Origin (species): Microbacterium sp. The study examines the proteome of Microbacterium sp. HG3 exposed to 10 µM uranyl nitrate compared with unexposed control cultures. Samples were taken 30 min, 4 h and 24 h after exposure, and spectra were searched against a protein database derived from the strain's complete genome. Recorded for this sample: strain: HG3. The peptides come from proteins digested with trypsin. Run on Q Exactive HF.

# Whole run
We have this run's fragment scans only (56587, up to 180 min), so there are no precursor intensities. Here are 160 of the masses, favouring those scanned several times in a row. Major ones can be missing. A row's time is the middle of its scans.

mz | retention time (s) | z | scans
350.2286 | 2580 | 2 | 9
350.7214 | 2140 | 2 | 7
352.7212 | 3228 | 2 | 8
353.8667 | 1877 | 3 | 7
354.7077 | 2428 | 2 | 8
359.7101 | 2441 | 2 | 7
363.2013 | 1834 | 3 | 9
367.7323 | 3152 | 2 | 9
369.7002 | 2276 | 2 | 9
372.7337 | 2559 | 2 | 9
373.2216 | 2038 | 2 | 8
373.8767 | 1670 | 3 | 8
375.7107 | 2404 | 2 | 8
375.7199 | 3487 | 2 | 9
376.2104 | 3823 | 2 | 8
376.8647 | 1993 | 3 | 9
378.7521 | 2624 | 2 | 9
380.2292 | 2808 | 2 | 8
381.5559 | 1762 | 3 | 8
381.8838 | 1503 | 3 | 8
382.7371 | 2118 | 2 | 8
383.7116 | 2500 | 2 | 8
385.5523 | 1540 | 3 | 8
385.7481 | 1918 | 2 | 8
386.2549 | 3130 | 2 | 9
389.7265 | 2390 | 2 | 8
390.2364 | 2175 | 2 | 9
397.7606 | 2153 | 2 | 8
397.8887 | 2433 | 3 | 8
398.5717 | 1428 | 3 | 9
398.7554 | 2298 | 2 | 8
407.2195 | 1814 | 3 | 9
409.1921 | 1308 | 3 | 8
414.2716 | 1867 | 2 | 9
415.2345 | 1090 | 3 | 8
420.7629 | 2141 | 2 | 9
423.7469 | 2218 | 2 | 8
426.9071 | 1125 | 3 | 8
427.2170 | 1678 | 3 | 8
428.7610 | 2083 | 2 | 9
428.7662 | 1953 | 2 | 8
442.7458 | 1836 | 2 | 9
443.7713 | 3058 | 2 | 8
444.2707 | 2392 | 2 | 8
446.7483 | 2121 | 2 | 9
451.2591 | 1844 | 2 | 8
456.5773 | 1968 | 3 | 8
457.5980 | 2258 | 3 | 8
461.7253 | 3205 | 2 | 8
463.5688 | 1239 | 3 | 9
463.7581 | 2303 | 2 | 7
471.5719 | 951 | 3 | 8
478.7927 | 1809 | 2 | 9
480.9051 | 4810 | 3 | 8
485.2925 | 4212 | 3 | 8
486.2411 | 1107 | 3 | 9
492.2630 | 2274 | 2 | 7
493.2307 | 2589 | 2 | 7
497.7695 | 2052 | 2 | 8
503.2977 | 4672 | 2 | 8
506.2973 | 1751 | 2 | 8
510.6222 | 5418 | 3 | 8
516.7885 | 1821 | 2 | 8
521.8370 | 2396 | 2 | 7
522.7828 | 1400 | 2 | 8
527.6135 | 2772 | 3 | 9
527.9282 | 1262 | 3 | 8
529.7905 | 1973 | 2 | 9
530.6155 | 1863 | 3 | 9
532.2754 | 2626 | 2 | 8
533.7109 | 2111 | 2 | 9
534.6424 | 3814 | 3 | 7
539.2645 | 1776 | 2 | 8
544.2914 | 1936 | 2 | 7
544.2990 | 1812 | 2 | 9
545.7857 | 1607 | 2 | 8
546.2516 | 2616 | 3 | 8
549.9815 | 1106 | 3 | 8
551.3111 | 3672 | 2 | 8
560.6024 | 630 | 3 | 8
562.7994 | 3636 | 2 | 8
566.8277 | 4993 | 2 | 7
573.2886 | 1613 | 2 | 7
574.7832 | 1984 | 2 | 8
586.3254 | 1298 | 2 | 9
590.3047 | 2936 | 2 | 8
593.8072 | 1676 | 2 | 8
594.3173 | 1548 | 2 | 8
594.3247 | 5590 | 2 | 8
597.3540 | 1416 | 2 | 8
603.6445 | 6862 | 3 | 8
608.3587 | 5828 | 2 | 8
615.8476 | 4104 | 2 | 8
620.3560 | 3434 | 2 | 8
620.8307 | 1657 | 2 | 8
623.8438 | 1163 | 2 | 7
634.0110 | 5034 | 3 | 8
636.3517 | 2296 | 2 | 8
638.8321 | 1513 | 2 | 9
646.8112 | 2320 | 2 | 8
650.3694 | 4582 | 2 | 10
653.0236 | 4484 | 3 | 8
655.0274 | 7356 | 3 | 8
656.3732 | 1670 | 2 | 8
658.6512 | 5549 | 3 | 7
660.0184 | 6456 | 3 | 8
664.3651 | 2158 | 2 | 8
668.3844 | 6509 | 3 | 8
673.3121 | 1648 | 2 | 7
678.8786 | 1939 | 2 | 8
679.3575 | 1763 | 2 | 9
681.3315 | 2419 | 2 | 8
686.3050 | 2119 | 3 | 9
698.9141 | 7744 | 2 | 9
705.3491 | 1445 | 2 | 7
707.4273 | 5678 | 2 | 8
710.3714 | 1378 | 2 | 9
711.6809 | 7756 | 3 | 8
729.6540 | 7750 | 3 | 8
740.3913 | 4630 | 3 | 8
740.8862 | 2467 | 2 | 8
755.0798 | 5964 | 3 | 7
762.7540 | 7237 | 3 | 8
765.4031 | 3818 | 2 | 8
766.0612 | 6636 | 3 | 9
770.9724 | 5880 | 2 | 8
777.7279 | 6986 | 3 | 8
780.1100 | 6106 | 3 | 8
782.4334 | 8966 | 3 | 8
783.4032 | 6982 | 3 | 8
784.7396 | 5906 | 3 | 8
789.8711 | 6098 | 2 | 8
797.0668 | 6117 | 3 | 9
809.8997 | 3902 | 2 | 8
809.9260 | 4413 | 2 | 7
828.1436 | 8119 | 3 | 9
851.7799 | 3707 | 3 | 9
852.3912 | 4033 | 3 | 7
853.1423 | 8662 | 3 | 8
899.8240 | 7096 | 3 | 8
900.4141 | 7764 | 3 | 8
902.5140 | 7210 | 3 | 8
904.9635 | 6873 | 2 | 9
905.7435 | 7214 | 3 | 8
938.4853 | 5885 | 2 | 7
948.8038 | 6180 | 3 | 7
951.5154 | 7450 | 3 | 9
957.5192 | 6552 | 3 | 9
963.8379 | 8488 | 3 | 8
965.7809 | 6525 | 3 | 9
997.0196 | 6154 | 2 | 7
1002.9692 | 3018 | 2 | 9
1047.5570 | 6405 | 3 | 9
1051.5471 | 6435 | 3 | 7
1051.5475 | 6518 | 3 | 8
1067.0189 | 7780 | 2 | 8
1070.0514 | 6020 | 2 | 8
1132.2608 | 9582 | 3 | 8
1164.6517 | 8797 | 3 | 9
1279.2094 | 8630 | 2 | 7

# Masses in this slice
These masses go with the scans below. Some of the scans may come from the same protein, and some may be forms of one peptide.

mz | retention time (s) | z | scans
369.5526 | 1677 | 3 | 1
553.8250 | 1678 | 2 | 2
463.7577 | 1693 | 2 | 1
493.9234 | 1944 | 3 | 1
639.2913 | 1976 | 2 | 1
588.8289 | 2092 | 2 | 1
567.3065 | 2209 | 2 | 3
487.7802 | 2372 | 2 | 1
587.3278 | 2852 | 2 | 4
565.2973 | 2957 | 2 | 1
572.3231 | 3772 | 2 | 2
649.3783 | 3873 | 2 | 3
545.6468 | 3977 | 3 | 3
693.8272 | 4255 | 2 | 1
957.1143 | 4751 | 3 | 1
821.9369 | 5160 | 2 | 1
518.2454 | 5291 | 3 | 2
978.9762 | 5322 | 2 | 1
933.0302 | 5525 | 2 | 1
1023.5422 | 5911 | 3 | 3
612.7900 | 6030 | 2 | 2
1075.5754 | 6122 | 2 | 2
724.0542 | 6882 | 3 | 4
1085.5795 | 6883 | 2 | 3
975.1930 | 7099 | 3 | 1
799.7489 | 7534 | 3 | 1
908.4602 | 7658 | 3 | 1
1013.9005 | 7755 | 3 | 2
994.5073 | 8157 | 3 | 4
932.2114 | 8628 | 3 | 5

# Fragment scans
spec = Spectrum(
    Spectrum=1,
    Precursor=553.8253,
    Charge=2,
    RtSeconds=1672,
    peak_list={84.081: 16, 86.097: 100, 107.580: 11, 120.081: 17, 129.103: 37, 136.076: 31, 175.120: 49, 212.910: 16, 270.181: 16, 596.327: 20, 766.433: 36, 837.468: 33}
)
Peak identities:
| m/z | ion |
|---|---|
| 175.120 | y1+ |
| 596.327 | y5+ |
| 766.433 | y7+ |
| 837.468 | y8+ |
| 270.181 | b3+ |
| 129.103 | a2+ |
| 86.097 | immonium L/I |
Likeliest peptide: GVIAGIGQVHR
Reliability: 0.90
Next best: none close

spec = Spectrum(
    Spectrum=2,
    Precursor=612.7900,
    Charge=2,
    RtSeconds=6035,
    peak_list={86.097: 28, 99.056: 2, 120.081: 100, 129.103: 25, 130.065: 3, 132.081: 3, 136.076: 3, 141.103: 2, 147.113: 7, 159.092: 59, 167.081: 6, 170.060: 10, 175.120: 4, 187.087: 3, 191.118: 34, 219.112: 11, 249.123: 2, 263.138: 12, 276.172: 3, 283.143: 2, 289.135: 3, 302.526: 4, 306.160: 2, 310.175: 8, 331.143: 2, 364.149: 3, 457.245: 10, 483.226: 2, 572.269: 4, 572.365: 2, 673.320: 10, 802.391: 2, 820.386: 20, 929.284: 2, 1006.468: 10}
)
Peak identities:
| m/z | ion |
|---|---|
| 147.113 | y1+ |
| 310.175 | y2+ |
| 457.245 | y3+ |
| 572.269 | y4+ |
| 673.320 | y5+ |
| 820.386 | y6+ |
| 1006.468 | y7+ |
| 219.112 | b2+ |
| 129.103 | y1-H2O+ |
| 191.118 | a2+ |
| 249.123 | internal FT |
| 364.149 | internal FTD |
| 120.081 | immonium F |
| 136.076 | immonium Y |
| 159.092 | immonium W |
Likeliest peptide: FAWFTDFYK
Reliability: 0.99
Next best: none close

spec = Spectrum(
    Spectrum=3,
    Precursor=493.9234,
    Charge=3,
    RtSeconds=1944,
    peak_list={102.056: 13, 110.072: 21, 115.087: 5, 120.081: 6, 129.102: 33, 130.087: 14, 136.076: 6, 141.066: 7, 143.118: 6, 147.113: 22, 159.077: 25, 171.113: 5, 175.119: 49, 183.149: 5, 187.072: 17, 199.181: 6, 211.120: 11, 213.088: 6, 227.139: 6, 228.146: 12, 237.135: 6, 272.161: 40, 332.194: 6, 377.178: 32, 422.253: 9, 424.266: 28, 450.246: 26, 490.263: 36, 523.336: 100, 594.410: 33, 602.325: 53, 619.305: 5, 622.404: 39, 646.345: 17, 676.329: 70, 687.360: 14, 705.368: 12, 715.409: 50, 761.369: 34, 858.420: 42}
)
Peak identities:
| m/z | ion |
|---|---|
| 175.119 | y1+ |
| 377.178 | y3+ |
| 490.263 | y4+ |
| 619.305 | y5+ |
| 676.329 | y6+ |
| 450.246 | b5+ |
| 705.368 | b8+ |
| 687.360 | b8-H2O+ |
| 115.087 | a2+ |
| 422.253 | a5+ |
| 102.056 | immonium E |
| 110.072 | immonium H |
Likeliest peptide: AAGHLPGTVGELSDR
Reliability: 0.99
Next best: none close
Further peaks fit a co-eluting peptide: TGILGVNGAGK (2+, m/z 493.79): y1+ 147.113, b2+ 159.077, b3+ 272.161, y4+ 332.194, y7+ 602.325, y8+ 715.409

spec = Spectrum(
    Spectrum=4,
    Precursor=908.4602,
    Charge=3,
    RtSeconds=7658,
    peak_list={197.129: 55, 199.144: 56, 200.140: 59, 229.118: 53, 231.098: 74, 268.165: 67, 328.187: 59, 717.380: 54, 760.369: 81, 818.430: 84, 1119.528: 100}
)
Peak identities:
| m/z | ion |
|---|---|
| 717.380 | y7+ |
| 818.430 | y8+ |
| 1119.528 | y11+ |
| 199.144 | b2+ |
| 328.187 | b3+ |
| 229.118 | internal VE |
| 231.098 | internal ET |
Likeliest peptide: VVEVLETLDYLTEVDGETALTEAGR picked at isotope +1
Reliability: 0.60
Next best: something else [0.40]

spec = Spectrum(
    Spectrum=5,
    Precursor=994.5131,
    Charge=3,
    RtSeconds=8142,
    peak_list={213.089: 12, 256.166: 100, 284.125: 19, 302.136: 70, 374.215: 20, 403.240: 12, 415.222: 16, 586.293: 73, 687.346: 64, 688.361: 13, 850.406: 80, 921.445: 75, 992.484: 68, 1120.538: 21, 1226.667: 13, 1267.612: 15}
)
Peak identities:
| m/z | ion |
|---|---|
| 374.215 | y3+ |
| 586.293 | y5+ |
| 687.346 | y6+ |
| 850.406 | y7+ |
| 921.445 | y8+ |
| 992.484 | y9+ |
| 1120.538 | y10+ |
| 1267.612 | y11+ |
| 256.166 | b3+ |
| 403.240 | b4+ |
| 213.089 | internal PD |
Likeliest peptide: GVVFPMPVNLGTINQFFQAAYTPDQAR
Reliability: 0.90
Next best: none close

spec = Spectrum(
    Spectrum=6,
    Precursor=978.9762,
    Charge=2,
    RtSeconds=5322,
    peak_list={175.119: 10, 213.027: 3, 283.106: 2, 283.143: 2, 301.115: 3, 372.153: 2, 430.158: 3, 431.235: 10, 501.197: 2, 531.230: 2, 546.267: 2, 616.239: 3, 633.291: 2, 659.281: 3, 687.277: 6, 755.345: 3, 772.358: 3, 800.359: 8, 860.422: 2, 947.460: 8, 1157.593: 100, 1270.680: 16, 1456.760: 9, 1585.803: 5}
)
Peak identities:
| m/z | ion |
|---|---|
| 175.119 | y1+ |
| 431.235 | y4+ |
| 546.267 | y5+ |
| 633.291 | y6+ |
| 860.422 | y8+ |
| 947.460 | y9+ |
| 1157.593 | y11+ |
| 1270.680 | y12+ |
| 1456.760 | y13+ |
| 1585.803 | y14+ |
| 372.153 | internal DAQG |
Likeliest peptide: ANGQEWLPLSNLSDAQGR picked at isotope +1
Reliability: 0.90
Next best: none close

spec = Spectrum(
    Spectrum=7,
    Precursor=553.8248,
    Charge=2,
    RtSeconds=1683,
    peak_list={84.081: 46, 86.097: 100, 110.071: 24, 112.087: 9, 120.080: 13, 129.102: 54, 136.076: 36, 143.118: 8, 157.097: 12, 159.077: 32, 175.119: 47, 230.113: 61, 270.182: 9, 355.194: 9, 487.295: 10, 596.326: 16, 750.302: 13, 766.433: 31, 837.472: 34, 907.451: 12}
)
Same precursor as scan 1 and at about the same time. Shared peaks include scan 1's b3+, y1+, y5+, y7+ and y8+.
Peak identities:
| m/z | ion |
|---|---|
| 175.119 | y1+ |
| 596.326 | y5+ |
| 766.433 | y7+ |
| 837.472 | y8+ |
| 157.097 | b2+ |
| 270.182 | b3+ |
| 129.102 | a2+ |
| 86.097 | immonium L/I |
| 110.071 | immonium H |
| 112.087 | immonium R-NH3 |
Likeliest peptide: GVIAGIGQVHR
Reliability: 0.99
Next best: none close

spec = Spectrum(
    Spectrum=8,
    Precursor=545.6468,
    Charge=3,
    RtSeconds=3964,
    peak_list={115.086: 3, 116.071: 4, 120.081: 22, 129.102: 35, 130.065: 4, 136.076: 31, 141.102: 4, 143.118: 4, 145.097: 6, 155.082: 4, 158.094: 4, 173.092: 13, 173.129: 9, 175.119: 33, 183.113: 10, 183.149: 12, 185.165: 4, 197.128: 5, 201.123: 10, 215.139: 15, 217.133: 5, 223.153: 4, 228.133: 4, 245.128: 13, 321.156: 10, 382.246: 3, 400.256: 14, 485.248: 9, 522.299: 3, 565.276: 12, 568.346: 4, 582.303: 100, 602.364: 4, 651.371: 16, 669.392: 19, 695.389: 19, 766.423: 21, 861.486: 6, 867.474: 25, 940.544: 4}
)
Peak identities:
| m/z | ion |
|---|---|
| 175.119 | y1+ |
| 485.248 | y3+ |
| 582.303 | y4+ |
| 695.389 | y5+ |
| 766.423 | y6+ |
| 867.474 | y7+ |
| 400.256 | b4+ |
| 568.346 | b6+ |
| 669.392 | b7+ |
| 940.544 | b10+ |
| 158.094 | y1-NH3+ |
| 321.156 | y2-NH3+ |
| 565.276 | y4-NH3+ |
| 382.246 | b4-H2O+ |
| 145.097 | internal AT-CO |
| 155.082 | internal AT-H2O |
| 173.092 | internal AT |
| 173.129 | internal TV-CO |
| 183.113 | internal TV-H2O |
| 201.123 | internal TV |
| 217.133 | internal PF-CO |
| 245.128 | internal PF |
| 120.081 | immonium F |
| 136.076 | immonium Y |
Likeliest peptide: GTKIPATVTALPFYR
Reliability: 0.99
Next best: none close

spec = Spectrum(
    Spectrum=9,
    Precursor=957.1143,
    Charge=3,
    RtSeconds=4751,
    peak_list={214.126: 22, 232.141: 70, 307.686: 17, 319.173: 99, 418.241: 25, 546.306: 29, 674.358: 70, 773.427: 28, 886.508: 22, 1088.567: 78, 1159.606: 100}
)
Peak identities:
| m/z | ion |
|---|---|
| 232.141 | y2+ |
| 319.173 | y3+ |
| 418.241 | y4+ |
| 546.306 | y5+ |
| 674.358 | y6+ |
| 773.427 | y7+ |
| 886.508 | y8+ |
| 1088.567 | y10+ |
| 1159.606 | y11+ |
Likeliest peptide: SVSDELGSM[Oxidation]ATNSDGSGVASDLVQQVSGR
Reliability: 0.90
Next best: none close

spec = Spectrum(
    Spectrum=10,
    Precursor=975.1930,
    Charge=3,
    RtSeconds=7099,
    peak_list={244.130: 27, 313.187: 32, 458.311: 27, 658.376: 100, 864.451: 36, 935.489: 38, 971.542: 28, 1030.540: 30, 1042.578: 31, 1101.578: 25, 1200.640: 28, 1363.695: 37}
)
Peak identities:
| m/z | ion |
|---|---|
| 658.376 | y6+ |
| 971.542 | y9+ |
| 1042.578 | y10+ |
| 313.187 | b3+ |
| 244.130 | internal VGS |
Likeliest peptide: AQLVGSMNAGVNGLIAGVDLADVVPESVVK picked at isotope +1
Reliability: 0.45
Next best: AQLVGSMNAGVN[Deamidated]GLIAGVDLADVVPESVVK [0.10]; something else [0.45]

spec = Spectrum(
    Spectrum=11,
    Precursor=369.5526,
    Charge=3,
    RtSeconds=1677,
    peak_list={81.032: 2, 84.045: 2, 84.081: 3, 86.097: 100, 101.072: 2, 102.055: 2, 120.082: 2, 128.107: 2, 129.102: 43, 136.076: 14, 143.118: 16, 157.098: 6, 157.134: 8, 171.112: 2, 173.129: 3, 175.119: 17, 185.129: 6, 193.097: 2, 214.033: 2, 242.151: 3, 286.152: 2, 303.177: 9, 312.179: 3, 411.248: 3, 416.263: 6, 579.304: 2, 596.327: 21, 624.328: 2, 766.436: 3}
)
Same neutral mass as scan 1, in a different charge state and at about the same time. Shared peaks include that scan's y1+, y5+ and y7+.
Peak identities:
| m/z | ion |
|---|---|
| 175.119 | y1+ |
| 312.179 | y2+ |
| 411.248 | y3+ |
| 596.327 | y5+ |
| 766.436 | y7+ |
| 157.098 | b2+ |
| 579.304 | y5-NH3+ |
| 129.102 | a2+ |
| 143.118 | internal GI-CO |
| 157.134 | internal IA-CO |
| 171.112 | internal GI |
| 185.129 | internal IA |
| 242.151 | internal IAG |
| 84.045 | immonium Q-NH3 |
| 86.097 | immonium L/I |
| 101.072 | immonium Q |
Likeliest peptide: GVIAGIGQVHR
Reliability: 0.99
Next best: none close

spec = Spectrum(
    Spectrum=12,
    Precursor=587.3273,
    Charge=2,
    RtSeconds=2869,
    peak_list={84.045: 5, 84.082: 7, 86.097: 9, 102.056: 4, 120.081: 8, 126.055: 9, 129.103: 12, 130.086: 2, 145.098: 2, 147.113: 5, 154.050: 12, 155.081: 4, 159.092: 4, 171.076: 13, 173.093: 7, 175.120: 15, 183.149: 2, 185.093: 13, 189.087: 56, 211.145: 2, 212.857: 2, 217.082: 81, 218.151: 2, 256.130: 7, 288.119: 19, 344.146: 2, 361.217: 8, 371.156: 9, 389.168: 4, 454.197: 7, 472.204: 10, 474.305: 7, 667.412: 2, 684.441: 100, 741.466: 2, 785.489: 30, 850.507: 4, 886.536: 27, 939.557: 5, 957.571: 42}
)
Peak identities:
| m/z | ion |
|---|---|
| 175.120 | y1+ |
| 361.217 | y3+ |
| 474.305 | y4+ |
| 684.441 | y6+ |
| 785.489 | y7+ |
| 886.536 | y8+ |
| 957.571 | y9+ |
| 217.082 | b2+ |
| 288.119 | b3+ |
| 389.168 | b4+ |
| 667.412 | y6-NH3+ |
| 939.557 | y9-H2O+ |
| 371.156 | b4-H2O+ |
| 472.204 | b5-H2O+ |
| 189.087 | a2+ |
| 145.098 | internal AT-CO |
| 155.081 | internal AT-H2O |
| 173.093 | internal AT |
| 183.149 | internal PL-CO |
| 211.145 | internal PL |
| 84.045 | immonium E-H2O |
| 86.097 | immonium L/I |
| 102.056 | immonium E |
Likeliest peptide: SEATTPLLSVR
Reliability: 0.99
Next best: none close

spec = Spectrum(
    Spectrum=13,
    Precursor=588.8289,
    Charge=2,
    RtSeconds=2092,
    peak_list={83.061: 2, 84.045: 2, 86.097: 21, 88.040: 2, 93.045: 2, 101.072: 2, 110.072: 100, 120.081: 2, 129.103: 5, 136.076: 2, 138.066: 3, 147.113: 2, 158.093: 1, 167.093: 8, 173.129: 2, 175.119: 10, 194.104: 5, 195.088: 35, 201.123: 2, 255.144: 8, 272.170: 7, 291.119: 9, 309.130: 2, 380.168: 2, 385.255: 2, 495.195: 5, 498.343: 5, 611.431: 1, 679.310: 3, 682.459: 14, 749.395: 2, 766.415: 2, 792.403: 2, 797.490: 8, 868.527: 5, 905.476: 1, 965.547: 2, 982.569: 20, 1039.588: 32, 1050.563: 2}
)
Peak identities:
| m/z | ion |
|---|---|
| 175.119 | y1+ |
| 272.170 | y2+ |
| 385.255 | y3+ |
| 498.343 | y4+ |
| 611.431 | y5+ |
| 682.459 | y6+ |
| 797.490 | y7+ |
| 868.527 | y8+ |
| 982.569 | y9+ |
| 1039.588 | y10+ |
| 195.088 | b2+ |
| 309.130 | b3+ |
| 380.168 | b4+ |
| 495.195 | b5+ |
| 679.310 | b7+ |
| 792.403 | b8+ |
| 905.476 | b9+ |
| 158.093 | y1-NH3+ |
| 255.144 | y2-NH3+ |
| 965.547 | y9-NH3+ |
| 291.119 | b3-H2O+ |
| 167.093 | a2+ |
| 86.097 | immonium L/I |
| 88.040 | immonium D |
| 110.072 | immonium H |
Likeliest peptide: HGNADALILPR
Reliability: 0.99
Next best: none close

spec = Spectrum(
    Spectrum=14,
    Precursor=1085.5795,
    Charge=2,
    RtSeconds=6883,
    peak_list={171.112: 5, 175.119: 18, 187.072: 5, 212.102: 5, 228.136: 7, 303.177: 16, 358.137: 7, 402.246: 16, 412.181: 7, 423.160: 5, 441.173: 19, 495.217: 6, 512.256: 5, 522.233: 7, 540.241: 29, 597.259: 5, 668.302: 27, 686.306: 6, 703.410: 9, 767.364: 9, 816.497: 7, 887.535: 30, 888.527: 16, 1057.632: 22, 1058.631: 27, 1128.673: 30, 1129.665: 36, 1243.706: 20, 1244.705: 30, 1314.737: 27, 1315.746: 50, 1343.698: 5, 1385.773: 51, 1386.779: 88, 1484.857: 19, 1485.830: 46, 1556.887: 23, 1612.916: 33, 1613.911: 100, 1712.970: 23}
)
Peak identities:
| m/z | ion |
|---|---|
| 175.119 | y1+ |
| 303.177 | y2+ |
| 402.246 | y3+ |
| 703.410 | y6+ |
| 816.497 | y7+ |
| 887.535 | y8+ |
| 1057.632 | y10+ |
| 1128.673 | y11+ |
| 1243.706 | y12+ |
| 1314.737 | y13+ |
| 1385.773 | y14+ |
| 1484.857 | y15+ |
| 1612.916 | y17+ |
| 358.137 | b5+ |
| 686.306 | b9+ |
| 441.173 | b6-H2O+ |
| 540.241 | b7-H2O+ |
| 597.259 | b8-H2O+ |
| 668.302 | b9-H2O+ |
| 767.364 | b10-H2O+ |
| 171.112 | internal AV |
| 187.072 | internal DA |
| 228.136 | internal VQ |
| 1058.631 | y10+ M+1 |
Likeliest peptide: GGDAGTVGAVAADAGIALSTLVQR
Reliability: 0.99
Next best: none close

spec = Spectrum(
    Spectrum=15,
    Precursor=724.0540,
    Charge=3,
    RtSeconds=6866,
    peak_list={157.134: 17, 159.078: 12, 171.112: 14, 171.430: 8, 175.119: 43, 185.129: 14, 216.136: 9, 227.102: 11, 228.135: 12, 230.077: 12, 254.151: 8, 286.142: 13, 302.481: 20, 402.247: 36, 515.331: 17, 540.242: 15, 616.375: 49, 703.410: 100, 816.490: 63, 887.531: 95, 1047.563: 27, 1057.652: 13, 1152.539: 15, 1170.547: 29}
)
The same neutral mass as scan 14, in a different charge state and at about the same time. Recurring here: scan 14's y1+, y3+, y6+, y7+ and y8+.
Peak identities:
| m/z | ion |
|---|---|
| 175.119 | y1+ |
| 402.247 | y3+ |
| 515.331 | y4+ |
| 616.375 | y5+ |
| 703.410 | y6+ |
| 816.490 | y7+ |
| 887.531 | y8+ |
| 230.077 | b3+ |
| 1170.547 | b15+ |
| 540.242 | b7-H2O+ |
| 1152.539 | b15-H2O+ |
| 157.134 | internal IA-CO |
| 159.078 | internal GT |
| 171.112 | internal AV |
| 185.129 | internal IA |
| 228.135 | internal VQ |
Likeliest peptide: GGDAGTVGAVAADAGIALSTLVQR
Reliability: 0.90
Next best: none close

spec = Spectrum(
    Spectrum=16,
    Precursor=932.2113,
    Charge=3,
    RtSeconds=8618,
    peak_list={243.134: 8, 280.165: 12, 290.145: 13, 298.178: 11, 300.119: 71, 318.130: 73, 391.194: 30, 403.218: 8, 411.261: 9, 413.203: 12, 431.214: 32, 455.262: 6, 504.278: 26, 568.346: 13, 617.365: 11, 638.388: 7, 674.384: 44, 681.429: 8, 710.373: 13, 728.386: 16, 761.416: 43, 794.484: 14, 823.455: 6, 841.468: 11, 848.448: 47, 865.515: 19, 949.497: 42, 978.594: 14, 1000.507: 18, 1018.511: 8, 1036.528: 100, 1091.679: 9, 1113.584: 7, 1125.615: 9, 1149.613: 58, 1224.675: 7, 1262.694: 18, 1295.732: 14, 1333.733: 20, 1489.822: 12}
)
Peak identities: no ion series assigned
Likeliest peptide: unassigned

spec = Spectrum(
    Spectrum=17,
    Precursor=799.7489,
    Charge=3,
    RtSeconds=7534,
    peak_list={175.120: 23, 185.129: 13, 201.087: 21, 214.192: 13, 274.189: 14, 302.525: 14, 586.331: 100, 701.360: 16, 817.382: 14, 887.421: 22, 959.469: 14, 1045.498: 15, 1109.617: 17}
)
Peak identities:
| m/z | ion |
|---|---|
| 175.120 | y1+ |
| 274.189 | y2+ |
| 586.331 | y5+ |
| 701.360 | y6+ |
| 887.421 | y8+ |
| 1045.498 | y10+ |
| 1109.617 | b12+ |
| 185.129 | internal LA |
| 201.087 | internal AE |
Likeliest peptide: TPVGAVSLLAEAIESAADDPSQVR picked at isotope +1
Reliability: 0.90
Next best: none close

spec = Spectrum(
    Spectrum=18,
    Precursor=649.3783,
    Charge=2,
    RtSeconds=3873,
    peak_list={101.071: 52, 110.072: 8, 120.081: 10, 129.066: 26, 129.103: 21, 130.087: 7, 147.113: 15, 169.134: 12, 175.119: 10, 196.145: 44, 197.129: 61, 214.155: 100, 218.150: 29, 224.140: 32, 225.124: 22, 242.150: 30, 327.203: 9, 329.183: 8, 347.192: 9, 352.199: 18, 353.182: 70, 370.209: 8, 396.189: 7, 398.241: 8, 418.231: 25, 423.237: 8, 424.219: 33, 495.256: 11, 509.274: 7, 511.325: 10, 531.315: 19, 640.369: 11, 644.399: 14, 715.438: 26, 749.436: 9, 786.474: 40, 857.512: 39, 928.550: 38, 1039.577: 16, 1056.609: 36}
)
Peak identities:
| m/z | ion |
|---|---|
| 147.113 | y1+ |
| 218.150 | y2+ |
| 347.192 | y3+ |
| 418.231 | y4+ |
| 531.315 | y5+ |
| 644.399 | y6+ |
| 715.438 | y7+ |
| 786.474 | y8+ |
| 857.512 | y9+ |
| 928.550 | y10+ |
| 1056.609 | y11+ |
| 242.150 | b2+ |
| 370.209 | b3+ |
| 129.103 | y1-H2O+ |
| 130.087 | y1-NH3+ |
| 329.183 | y3-H2O+ |
| 1039.577 | y11-NH3+ |
| 224.140 | b2-H2O+ |
| 225.124 | b2-NH3+ |
| 352.199 | b3-H2O+ |
| 353.182 | b3-NH3+ |
| 423.237 | b4-H2O+ |
| 424.219 | b4-NH3+ |
| 495.256 | b5-NH3+ |
| 749.436 | b8-H2O+ |
| 101.071 | a1+ |
| 214.155 | a2+ |
| 640.369 | precursor-H2O++ |
| 327.203 | internal AAAL |
Likeliest peptide: QIQAAAALLAEAK
Reliability: 0.99
Next best: none close

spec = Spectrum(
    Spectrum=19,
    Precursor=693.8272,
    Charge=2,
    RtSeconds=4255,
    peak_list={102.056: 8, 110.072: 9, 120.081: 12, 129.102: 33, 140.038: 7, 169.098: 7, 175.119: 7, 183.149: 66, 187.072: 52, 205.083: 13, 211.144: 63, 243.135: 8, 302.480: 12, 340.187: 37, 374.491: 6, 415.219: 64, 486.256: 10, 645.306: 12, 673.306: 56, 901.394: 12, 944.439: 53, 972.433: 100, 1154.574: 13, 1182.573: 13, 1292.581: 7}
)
Peak identities:
| m/z | ion |
|---|---|
| 205.083 | y2+ |
| 415.219 | y4+ |
| 486.256 | y5+ |
| 673.306 | b5+ |
| 901.394 | b7+ |
| 972.433 | b8+ |
| 1182.573 | b10+ |
| 187.072 | y2-H2O+ |
| 645.306 | a5+ |
| 944.439 | a8+ |
| 1154.574 | a10+ |
| 169.098 | internal AP |
| 183.149 | internal PL-CO |
| 211.144 | internal PL |
| 243.135 | internal LE |
| 340.187 | internal PLE |
| 102.056 | immonium E |
Likeliest peptide: DRSWQPMAPLEG
Reliability: 0.90
Next best: none close

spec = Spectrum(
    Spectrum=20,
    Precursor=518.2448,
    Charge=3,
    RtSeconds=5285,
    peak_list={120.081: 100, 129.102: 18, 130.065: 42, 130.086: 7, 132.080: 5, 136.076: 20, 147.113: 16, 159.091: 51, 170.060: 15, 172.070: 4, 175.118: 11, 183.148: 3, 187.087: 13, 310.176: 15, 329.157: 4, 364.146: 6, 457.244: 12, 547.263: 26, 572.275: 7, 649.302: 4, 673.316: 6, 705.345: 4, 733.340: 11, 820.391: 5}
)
Relative to scan 2, this peptide measures about 328.15 Da heavier. Shared peaks include that scan's y1+, y2+, y3+, y4+, y5+ and y6+. Moved by the same mass: that scan's b2+ to 547.263 (b5+ here).
Peak identities:
| m/z | ion |
|---|---|
| 147.113 | y1+ |
| 310.176 | y2+ |
| 457.244 | y3+ |
| 572.275 | y4+ |
| 673.316 | y5+ |
| 820.391 | y6+ |
| 329.157 | b3+ |
| 547.263 | b5+ |
| 733.340 | b6+ |
| 129.102 | y1-H2O+ |
| 130.086 | y1-NH3+ |
| 705.345 | a6+ |
| 120.081 | immonium F |
| 136.076 | immonium Y |
| 159.091 | immonium W |
Likeliest peptide: GDRFAWFTDFYK
Reliability: 0.99
Next best: none close

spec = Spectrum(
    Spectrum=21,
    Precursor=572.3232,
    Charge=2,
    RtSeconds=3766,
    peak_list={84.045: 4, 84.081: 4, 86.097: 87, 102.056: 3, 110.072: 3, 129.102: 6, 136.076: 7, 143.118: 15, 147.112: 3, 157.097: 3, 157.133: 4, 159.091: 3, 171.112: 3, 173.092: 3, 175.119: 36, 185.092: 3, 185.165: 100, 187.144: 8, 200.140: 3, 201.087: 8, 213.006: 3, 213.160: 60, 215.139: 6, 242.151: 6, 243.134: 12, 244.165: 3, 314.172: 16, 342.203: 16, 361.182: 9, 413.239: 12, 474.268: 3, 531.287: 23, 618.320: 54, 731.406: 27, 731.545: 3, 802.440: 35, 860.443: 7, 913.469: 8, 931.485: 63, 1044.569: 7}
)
Peak identities:
| m/z | ion |
|---|---|
| 175.119 | y1+ |
| 361.182 | y3+ |
| 474.268 | y4+ |
| 531.287 | y5+ |
| 618.320 | y6+ |
| 731.406 | y7+ |
| 802.440 | y8+ |
| 931.485 | y9+ |
| 1044.569 | y10+ |
| 213.160 | b2+ |
| 342.203 | b3+ |
| 413.239 | b4+ |
| 913.469 | y9-H2O+ |
| 185.165 | a2+ |
| 143.118 | internal GL-CO |
| 171.112 | internal GL |
| 173.092 | internal EA-CO |
| 201.087 | internal EA |
| 215.139 | internal LE-CO |
| 242.151 | internal GLA |
| 243.134 | internal LE |
| 314.172 | internal LEA |
| 84.045 | immonium E-H2O |
| 86.097 | immonium L/I |
| 102.056 | immonium E |
Likeliest peptide: VLEALSGLADR
Reliability: 0.99
Next best: none close

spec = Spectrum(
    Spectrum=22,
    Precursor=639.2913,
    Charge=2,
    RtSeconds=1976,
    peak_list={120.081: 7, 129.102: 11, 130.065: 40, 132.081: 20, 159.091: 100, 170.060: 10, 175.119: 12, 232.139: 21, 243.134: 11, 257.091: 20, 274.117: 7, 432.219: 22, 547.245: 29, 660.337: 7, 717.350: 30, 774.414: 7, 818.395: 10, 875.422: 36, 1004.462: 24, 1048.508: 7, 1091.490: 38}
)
Peak identities:
| m/z | ion |
|---|---|
| 175.119 | y1+ |
| 232.139 | y2+ |
| 432.219 | y4+ |
| 547.245 | y5+ |
| 717.350 | y7+ |
| 818.395 | y8+ |
| 875.422 | y9+ |
| 1004.462 | y10+ |
| 1091.490 | y11+ |
| 274.117 | b2+ |
| 159.091 | immonium W |
Likeliest peptide: WSEGTGLDAEGR
Reliability: 0.99
Next best: none close

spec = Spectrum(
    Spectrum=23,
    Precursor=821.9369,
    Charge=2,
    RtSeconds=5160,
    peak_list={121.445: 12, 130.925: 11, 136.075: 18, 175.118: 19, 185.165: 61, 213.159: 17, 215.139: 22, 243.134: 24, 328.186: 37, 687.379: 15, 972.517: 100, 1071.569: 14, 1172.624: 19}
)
Peak identities:
| m/z | ion |
|---|---|
| 175.118 | y1+ |
| 687.379 | y6+ |
| 972.517 | y9+ |
| 1071.569 | y10+ |
| 1172.624 | y11+ |
| 243.134 | b2+ |
| 215.139 | a2+ |
Likeliest peptide: ELLDTVGLDQALAER
Reliability: 0.90
Next best: none close

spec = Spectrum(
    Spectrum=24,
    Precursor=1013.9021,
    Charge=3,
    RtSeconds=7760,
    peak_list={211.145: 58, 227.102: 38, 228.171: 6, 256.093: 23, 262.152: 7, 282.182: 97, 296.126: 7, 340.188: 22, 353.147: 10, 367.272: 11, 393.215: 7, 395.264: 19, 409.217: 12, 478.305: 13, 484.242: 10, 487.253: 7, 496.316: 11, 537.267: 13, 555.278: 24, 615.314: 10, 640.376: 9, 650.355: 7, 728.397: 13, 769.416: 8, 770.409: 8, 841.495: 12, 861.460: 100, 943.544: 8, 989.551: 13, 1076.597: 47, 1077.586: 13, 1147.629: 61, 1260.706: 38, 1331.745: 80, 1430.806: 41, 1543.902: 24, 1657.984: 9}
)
Peak identities:
| m/z | ion |
|---|---|
| 262.152 | y2+ |
| 409.217 | y3+ |
| 861.460 | y7+ |
| 989.551 | y8+ |
| 1076.597 | y9+ |
| 1147.629 | y10+ |
| 1260.706 | y11+ |
| 1331.745 | y12+ |
| 1430.806 | y13+ |
| 1543.902 | y14+ |
| 484.242 | b5+ |
| 555.278 | b6+ |
| 769.416 | b8+ |
| 256.093 | b3-H2O+ |
| 353.147 | b4-H2O+ |
| 537.267 | b6-H2O+ |
| 650.355 | b7-H2O+ |
| 211.145 | internal PI |
| 227.102 | internal EP |
| 282.182 | internal PIA |
| 340.188 | internal EPI |
| 395.264 | internal PIAL |
| 487.253 | internal PLEF |
| 496.316 | internal PIALT |
| 615.314 | internal PLEFQ |
| 728.397 | internal PLEFQL |
Likeliest peptide: GSEPIALTPLEFQLLVALASKPQQVFSR
Reliability: 0.90
Next best: none close

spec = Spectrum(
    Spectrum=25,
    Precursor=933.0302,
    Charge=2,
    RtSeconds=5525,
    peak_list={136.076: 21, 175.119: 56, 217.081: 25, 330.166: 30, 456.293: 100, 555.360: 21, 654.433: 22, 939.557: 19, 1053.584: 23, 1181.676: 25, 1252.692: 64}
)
Peak identities:
| m/z | ion |
|---|---|
| 175.119 | y1+ |
| 456.293 | y4+ |
| 555.360 | y5+ |
| 654.433 | y6+ |
| 939.557 | y9+ |
| 1053.584 | y10+ |
| 1181.676 | y11+ |
| 1252.692 | y12+ |
| 217.081 | b2+ |
| 330.166 | b3+ |
Likeliest peptide: SELVALAQNGDLVVPLAR
Reliability: 0.99
Next best: none close

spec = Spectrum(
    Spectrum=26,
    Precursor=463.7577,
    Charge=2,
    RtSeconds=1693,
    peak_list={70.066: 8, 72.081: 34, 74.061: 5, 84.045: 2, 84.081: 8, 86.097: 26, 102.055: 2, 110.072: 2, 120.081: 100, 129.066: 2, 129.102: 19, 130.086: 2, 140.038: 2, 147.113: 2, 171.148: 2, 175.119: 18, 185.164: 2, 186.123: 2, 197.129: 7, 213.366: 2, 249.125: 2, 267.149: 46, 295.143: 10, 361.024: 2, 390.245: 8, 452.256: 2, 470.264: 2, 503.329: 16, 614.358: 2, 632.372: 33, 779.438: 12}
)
Peak identities:
| m/z | ion |
|---|---|
| 175.119 | y1+ |
| 390.245 | y3+ |
| 503.329 | y4+ |
| 632.372 | y5+ |
| 779.438 | y6+ |
| 295.143 | b2+ |
| 614.358 | y5-H2O+ |
| 267.149 | a2+ |
| 84.045 | immonium E-H2O |
| 84.081 | immonium K-NH3 |
| 86.097 | immonium L/I |
| 102.055 | immonium E |
| 120.081 | immonium F |
Likeliest peptide: FFEISKR
Reliability: 0.99
Next best: none close

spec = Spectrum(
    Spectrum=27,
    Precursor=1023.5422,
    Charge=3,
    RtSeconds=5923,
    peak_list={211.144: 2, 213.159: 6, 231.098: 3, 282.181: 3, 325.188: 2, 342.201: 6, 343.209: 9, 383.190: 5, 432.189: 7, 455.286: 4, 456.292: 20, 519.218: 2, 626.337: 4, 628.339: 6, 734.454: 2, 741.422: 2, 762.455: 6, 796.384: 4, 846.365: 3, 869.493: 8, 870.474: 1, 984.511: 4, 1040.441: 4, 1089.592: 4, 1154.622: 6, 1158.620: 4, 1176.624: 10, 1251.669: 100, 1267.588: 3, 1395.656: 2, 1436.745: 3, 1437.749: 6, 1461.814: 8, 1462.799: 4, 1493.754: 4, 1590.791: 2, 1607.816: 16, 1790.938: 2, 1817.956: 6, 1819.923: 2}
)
Peak identities:
| m/z | ion |
|---|---|
| 343.209 | y3+ |
| 456.292 | y4+ |
| 628.339 | y6+ |
| 741.422 | y7+ |
| 869.493 | y8+ |
| 984.511 | y9+ |
| 1154.622 | y11+ |
| 1251.669 | y12+ |
| 626.337 | y12++ |
| 1461.814 | y14+ |
| 213.159 | b2+ |
| 342.201 | b3+ |
| 455.286 | b4+ |
| 762.455 | b7+ |
| 1089.592 | b10+ |
| 1176.624 | b11+ |
| 1436.745 | b13+ |
| 1493.754 | b14+ |
| 1607.816 | b15+ |
| 1817.956 | b17+ |
| 1158.620 | b11-H2O+ |
| 1590.791 | b15-NH3+ |
| 734.454 | a7+ |
| 211.144 | internal PI |
| 231.098 | internal TE |
| 282.181 | internal LPA |
| 325.188 | internal NPI |
| 383.190 | internal PGLD |
| 432.189 | internal PYGN |
Likeliest peptide: LVELLGHPTESPYGNPIPGLDQLGDLPAR
Reliability: 0.99
Next best: none close

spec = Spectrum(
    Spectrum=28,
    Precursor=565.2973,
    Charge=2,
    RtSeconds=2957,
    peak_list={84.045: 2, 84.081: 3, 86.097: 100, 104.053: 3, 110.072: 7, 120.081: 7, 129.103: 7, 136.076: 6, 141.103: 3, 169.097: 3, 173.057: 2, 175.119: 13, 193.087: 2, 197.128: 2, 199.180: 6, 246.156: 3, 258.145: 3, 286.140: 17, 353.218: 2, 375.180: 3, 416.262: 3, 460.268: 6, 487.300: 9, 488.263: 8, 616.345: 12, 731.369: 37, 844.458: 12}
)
Peak identities:
| m/z | ion |
|---|---|
| 175.119 | y1+ |
| 246.156 | y2+ |
| 416.262 | y4+ |
| 487.300 | y5+ |
| 616.345 | y6+ |
| 731.369 | y7+ |
| 844.458 | y8+ |
| 173.057 | b2+ |
| 286.140 | b3+ |
| 258.145 | a3+ |
| 84.045 | immonium E-H2O |
| 86.097 | immonium L/I |
Likeliest peptide: GDLIDEAAVAR
Reliability: 0.99
Next best: none close

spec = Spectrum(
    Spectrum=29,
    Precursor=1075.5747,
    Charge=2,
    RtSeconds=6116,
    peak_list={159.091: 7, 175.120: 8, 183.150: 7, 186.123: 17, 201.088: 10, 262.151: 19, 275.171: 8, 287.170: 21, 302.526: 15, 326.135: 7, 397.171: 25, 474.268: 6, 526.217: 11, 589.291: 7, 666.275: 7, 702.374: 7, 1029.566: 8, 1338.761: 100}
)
Peak identities:
| m/z | ion |
|---|---|
| 275.171 | y3+ |
| 474.268 | y5+ |
| 589.291 | y6+ |
| 702.374 | y7+ |
| 1029.566 | y10+ |
| 1338.761 | y13+ |
| 326.135 | b3+ |
| 397.171 | b4+ |
| 526.217 | b5+ |
| 666.275 | b7-H2O+ |
| 186.123 | internal GK |
| 201.088 | internal AE |
| 287.170 | internal TGK |
Likeliest peptide: [Gln->pyro-Glu]-QVDAETGKPLVDVILDQAGAK
Reliability: 0.90
Next best: none close

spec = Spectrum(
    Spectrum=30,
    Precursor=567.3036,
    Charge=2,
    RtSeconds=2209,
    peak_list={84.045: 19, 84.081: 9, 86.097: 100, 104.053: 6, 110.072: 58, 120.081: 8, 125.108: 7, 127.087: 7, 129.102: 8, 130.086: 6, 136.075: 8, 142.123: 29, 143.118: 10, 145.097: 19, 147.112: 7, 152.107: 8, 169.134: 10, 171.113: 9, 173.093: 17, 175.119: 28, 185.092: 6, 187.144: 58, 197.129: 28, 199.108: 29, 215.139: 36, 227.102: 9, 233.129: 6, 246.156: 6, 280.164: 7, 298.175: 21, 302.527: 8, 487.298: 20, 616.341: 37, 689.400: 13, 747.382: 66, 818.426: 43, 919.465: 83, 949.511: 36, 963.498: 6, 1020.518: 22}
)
Peak identities:
| m/z | ion |
|---|---|
| 175.119 | y1+ |
| 246.156 | y2+ |
| 487.298 | y4+ |
| 616.341 | y5+ |
| 747.382 | y6+ |
| 818.426 | y7+ |
| 919.465 | y8+ |
| 1020.518 | y9+ |
| 215.139 | b2+ |
| 197.129 | b2-H2O+ |
| 298.175 | b3-H2O+ |
| 187.144 | a2+ |
| 145.097 | internal TA-CO |
| 173.093 | internal TA |
| 84.045 | immonium E-H2O |
| 86.097 | immonium L/I |
| 104.053 | immonium M |
Likeliest peptide: LTTAMEQIAR
Reliability: 0.99
Next best: none close

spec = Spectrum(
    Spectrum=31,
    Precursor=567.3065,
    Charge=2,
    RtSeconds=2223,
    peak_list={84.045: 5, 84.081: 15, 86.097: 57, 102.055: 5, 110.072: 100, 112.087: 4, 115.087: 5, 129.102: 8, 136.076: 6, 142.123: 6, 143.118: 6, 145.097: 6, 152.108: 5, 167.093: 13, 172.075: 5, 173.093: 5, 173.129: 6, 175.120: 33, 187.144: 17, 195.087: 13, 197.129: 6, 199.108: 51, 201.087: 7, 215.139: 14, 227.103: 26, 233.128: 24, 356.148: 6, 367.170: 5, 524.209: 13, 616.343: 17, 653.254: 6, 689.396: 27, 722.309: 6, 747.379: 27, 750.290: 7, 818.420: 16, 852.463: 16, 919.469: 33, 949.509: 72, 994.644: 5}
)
Same precursor as scan 30 and at about the same time. Recurring here: scan 30's b2+, y1+, y5+, y6+, y7+ and y8+.
Peak identities:
| m/z | ion |
|---|---|
| 175.120 | y1+ |
| 616.343 | y5+ |
| 747.379 | y6+ |
| 818.420 | y7+ |
| 919.469 | y8+ |
| 215.139 | b2+ |
| 197.129 | b2-H2O+ |
| 187.144 | a2+ |
| 84.045 | immonium E-H2O |
| 86.097 | immonium L/I |
| 102.055 | immonium E |
| 112.087 | immonium R-NH3 |
Likeliest peptide: LTTAMEQIAR
Reliability: 0.90
Next best: none close

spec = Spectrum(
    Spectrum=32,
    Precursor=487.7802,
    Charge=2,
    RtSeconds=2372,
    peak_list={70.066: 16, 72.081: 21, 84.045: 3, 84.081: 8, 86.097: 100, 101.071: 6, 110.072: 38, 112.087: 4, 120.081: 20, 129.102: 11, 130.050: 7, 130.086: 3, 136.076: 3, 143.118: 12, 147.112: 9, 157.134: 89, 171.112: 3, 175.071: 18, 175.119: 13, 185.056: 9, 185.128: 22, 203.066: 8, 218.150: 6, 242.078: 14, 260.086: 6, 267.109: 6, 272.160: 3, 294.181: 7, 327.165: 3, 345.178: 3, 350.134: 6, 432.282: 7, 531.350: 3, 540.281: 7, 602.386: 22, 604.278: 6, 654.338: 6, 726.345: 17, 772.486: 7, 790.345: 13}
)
Peak identities:
| m/z | ion |
|---|---|
| 147.112 | y1+ |
| 218.150 | y2+ |
| 432.282 | y4+ |
| 531.350 | y5+ |
| 602.386 | y6+ |
| 772.486 | y8+ |
| 203.066 | b2+ |
| 260.086 | b3+ |
| 129.102 | y1-H2O+ |
| 130.086 | y1-NH3+ |
| 185.056 | b2-H2O+ |
| 242.078 | b3-H2O+ |
| 175.071 | a2+ |
| 143.118 | internal GI-CO |
| 157.134 | internal IA-CO |
| 171.112 | internal GI |
| 185.128 | internal IA |
| 272.160 | internal AVT |
| 72.081 | immonium V |
| 84.081 | immonium K-NH3 |
| 86.097 | immonium L/I |
Likeliest peptide: DSGIAVTIAK
Reliability: 0.99
Next best: none close

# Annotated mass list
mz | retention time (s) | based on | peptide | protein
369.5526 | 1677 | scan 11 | GVIAGIGQVHR | -
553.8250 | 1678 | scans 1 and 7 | GVIAGIGQVHR | -
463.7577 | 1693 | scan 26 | FFEISKR | NCS2 family permease (A0ACD4B9J7)
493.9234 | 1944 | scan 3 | AAGHLPGTVGELSDR | -
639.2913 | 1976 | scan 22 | WSEGTGLDAEGR | -
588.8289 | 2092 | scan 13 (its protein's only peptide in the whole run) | HGNADALILPR | Asparaginase (A0AAJ5SJS5) (rests on one peptide)
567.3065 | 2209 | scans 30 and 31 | LTTAMEQIAR | -
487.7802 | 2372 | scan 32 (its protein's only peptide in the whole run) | DSGIAVTIAK | Phosphotransferase (A0A4Y4B6A1) (rests on one peptide)
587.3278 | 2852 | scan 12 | SEATTPLLSVR | -
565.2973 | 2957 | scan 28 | GDLIDEAAVAR | -
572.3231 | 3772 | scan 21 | VLEALSGLADR | -
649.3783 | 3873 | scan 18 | QIQAAAALLAEAK | -
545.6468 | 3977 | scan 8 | GTKIPATVTALPFYR | -
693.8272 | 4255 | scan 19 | DRSWQPMAPLEG | -
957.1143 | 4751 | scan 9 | SVSDELGSM[Oxidation]ATNSDGSGVASDLVQQVSGR | -
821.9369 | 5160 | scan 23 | ELLDTVGLDQALAER | -
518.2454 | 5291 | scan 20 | GDRFAWFTDFYK | Alpha/beta hydrolase (A0AAD3ZXG1)
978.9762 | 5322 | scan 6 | ANGQEWLPLSNLSDAQGR picked at isotope +1 | Multifunctional oxoglutarate decarboxylase/oxoglutarate dehydrogenase thiamine pyrophosphate-binding subunit/dihydrolipoyllysine-residue succinyltransferase subunit (A0ACD4B2P6)
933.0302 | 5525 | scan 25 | SELVALAQNGDLVVPLAR | -
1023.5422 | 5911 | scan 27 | LVELLGHPTESPYGNPIPGLDQLGDLPAR | -
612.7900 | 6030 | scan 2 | FAWFTDFYK | Alpha/beta hydrolase (A0AAD3ZXG1)
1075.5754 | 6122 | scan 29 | [Gln->pyro-Glu]-QVDAETGKPLVDVILDQAGAK | -
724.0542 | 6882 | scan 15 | GGDAGTVGAVAADAGIALSTLVQR | -
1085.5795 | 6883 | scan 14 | GGDAGTVGAVAADAGIALSTLVQR | -
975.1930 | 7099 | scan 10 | AQLVGSMNAGVNGLIAGVDLADVVPESVVK picked at isotope +1 (only a guess) | -
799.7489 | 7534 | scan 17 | TPVGAVSLLAEAIESAADDPSQVR picked at isotope +1 | -
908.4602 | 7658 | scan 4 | VVEVLETLDYLTEVDGETALTEAGR picked at isotope +1 (uncertain) | -
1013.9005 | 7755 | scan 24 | GSEPIALTPLEFQLLVALASKPQQVFSR | -
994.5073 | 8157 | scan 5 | GVVFPMPVNLGTINQFFQAAYTPDQAR | -
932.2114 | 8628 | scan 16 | unknown | -

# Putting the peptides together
- Scans 2 and 20: 2 peptides of Alpha/beta hydrolase (F6W70_11265, A0AAD3ZXG1, Microbacterium maritypicum). These scans cover residues 154-165 of its 280 residues.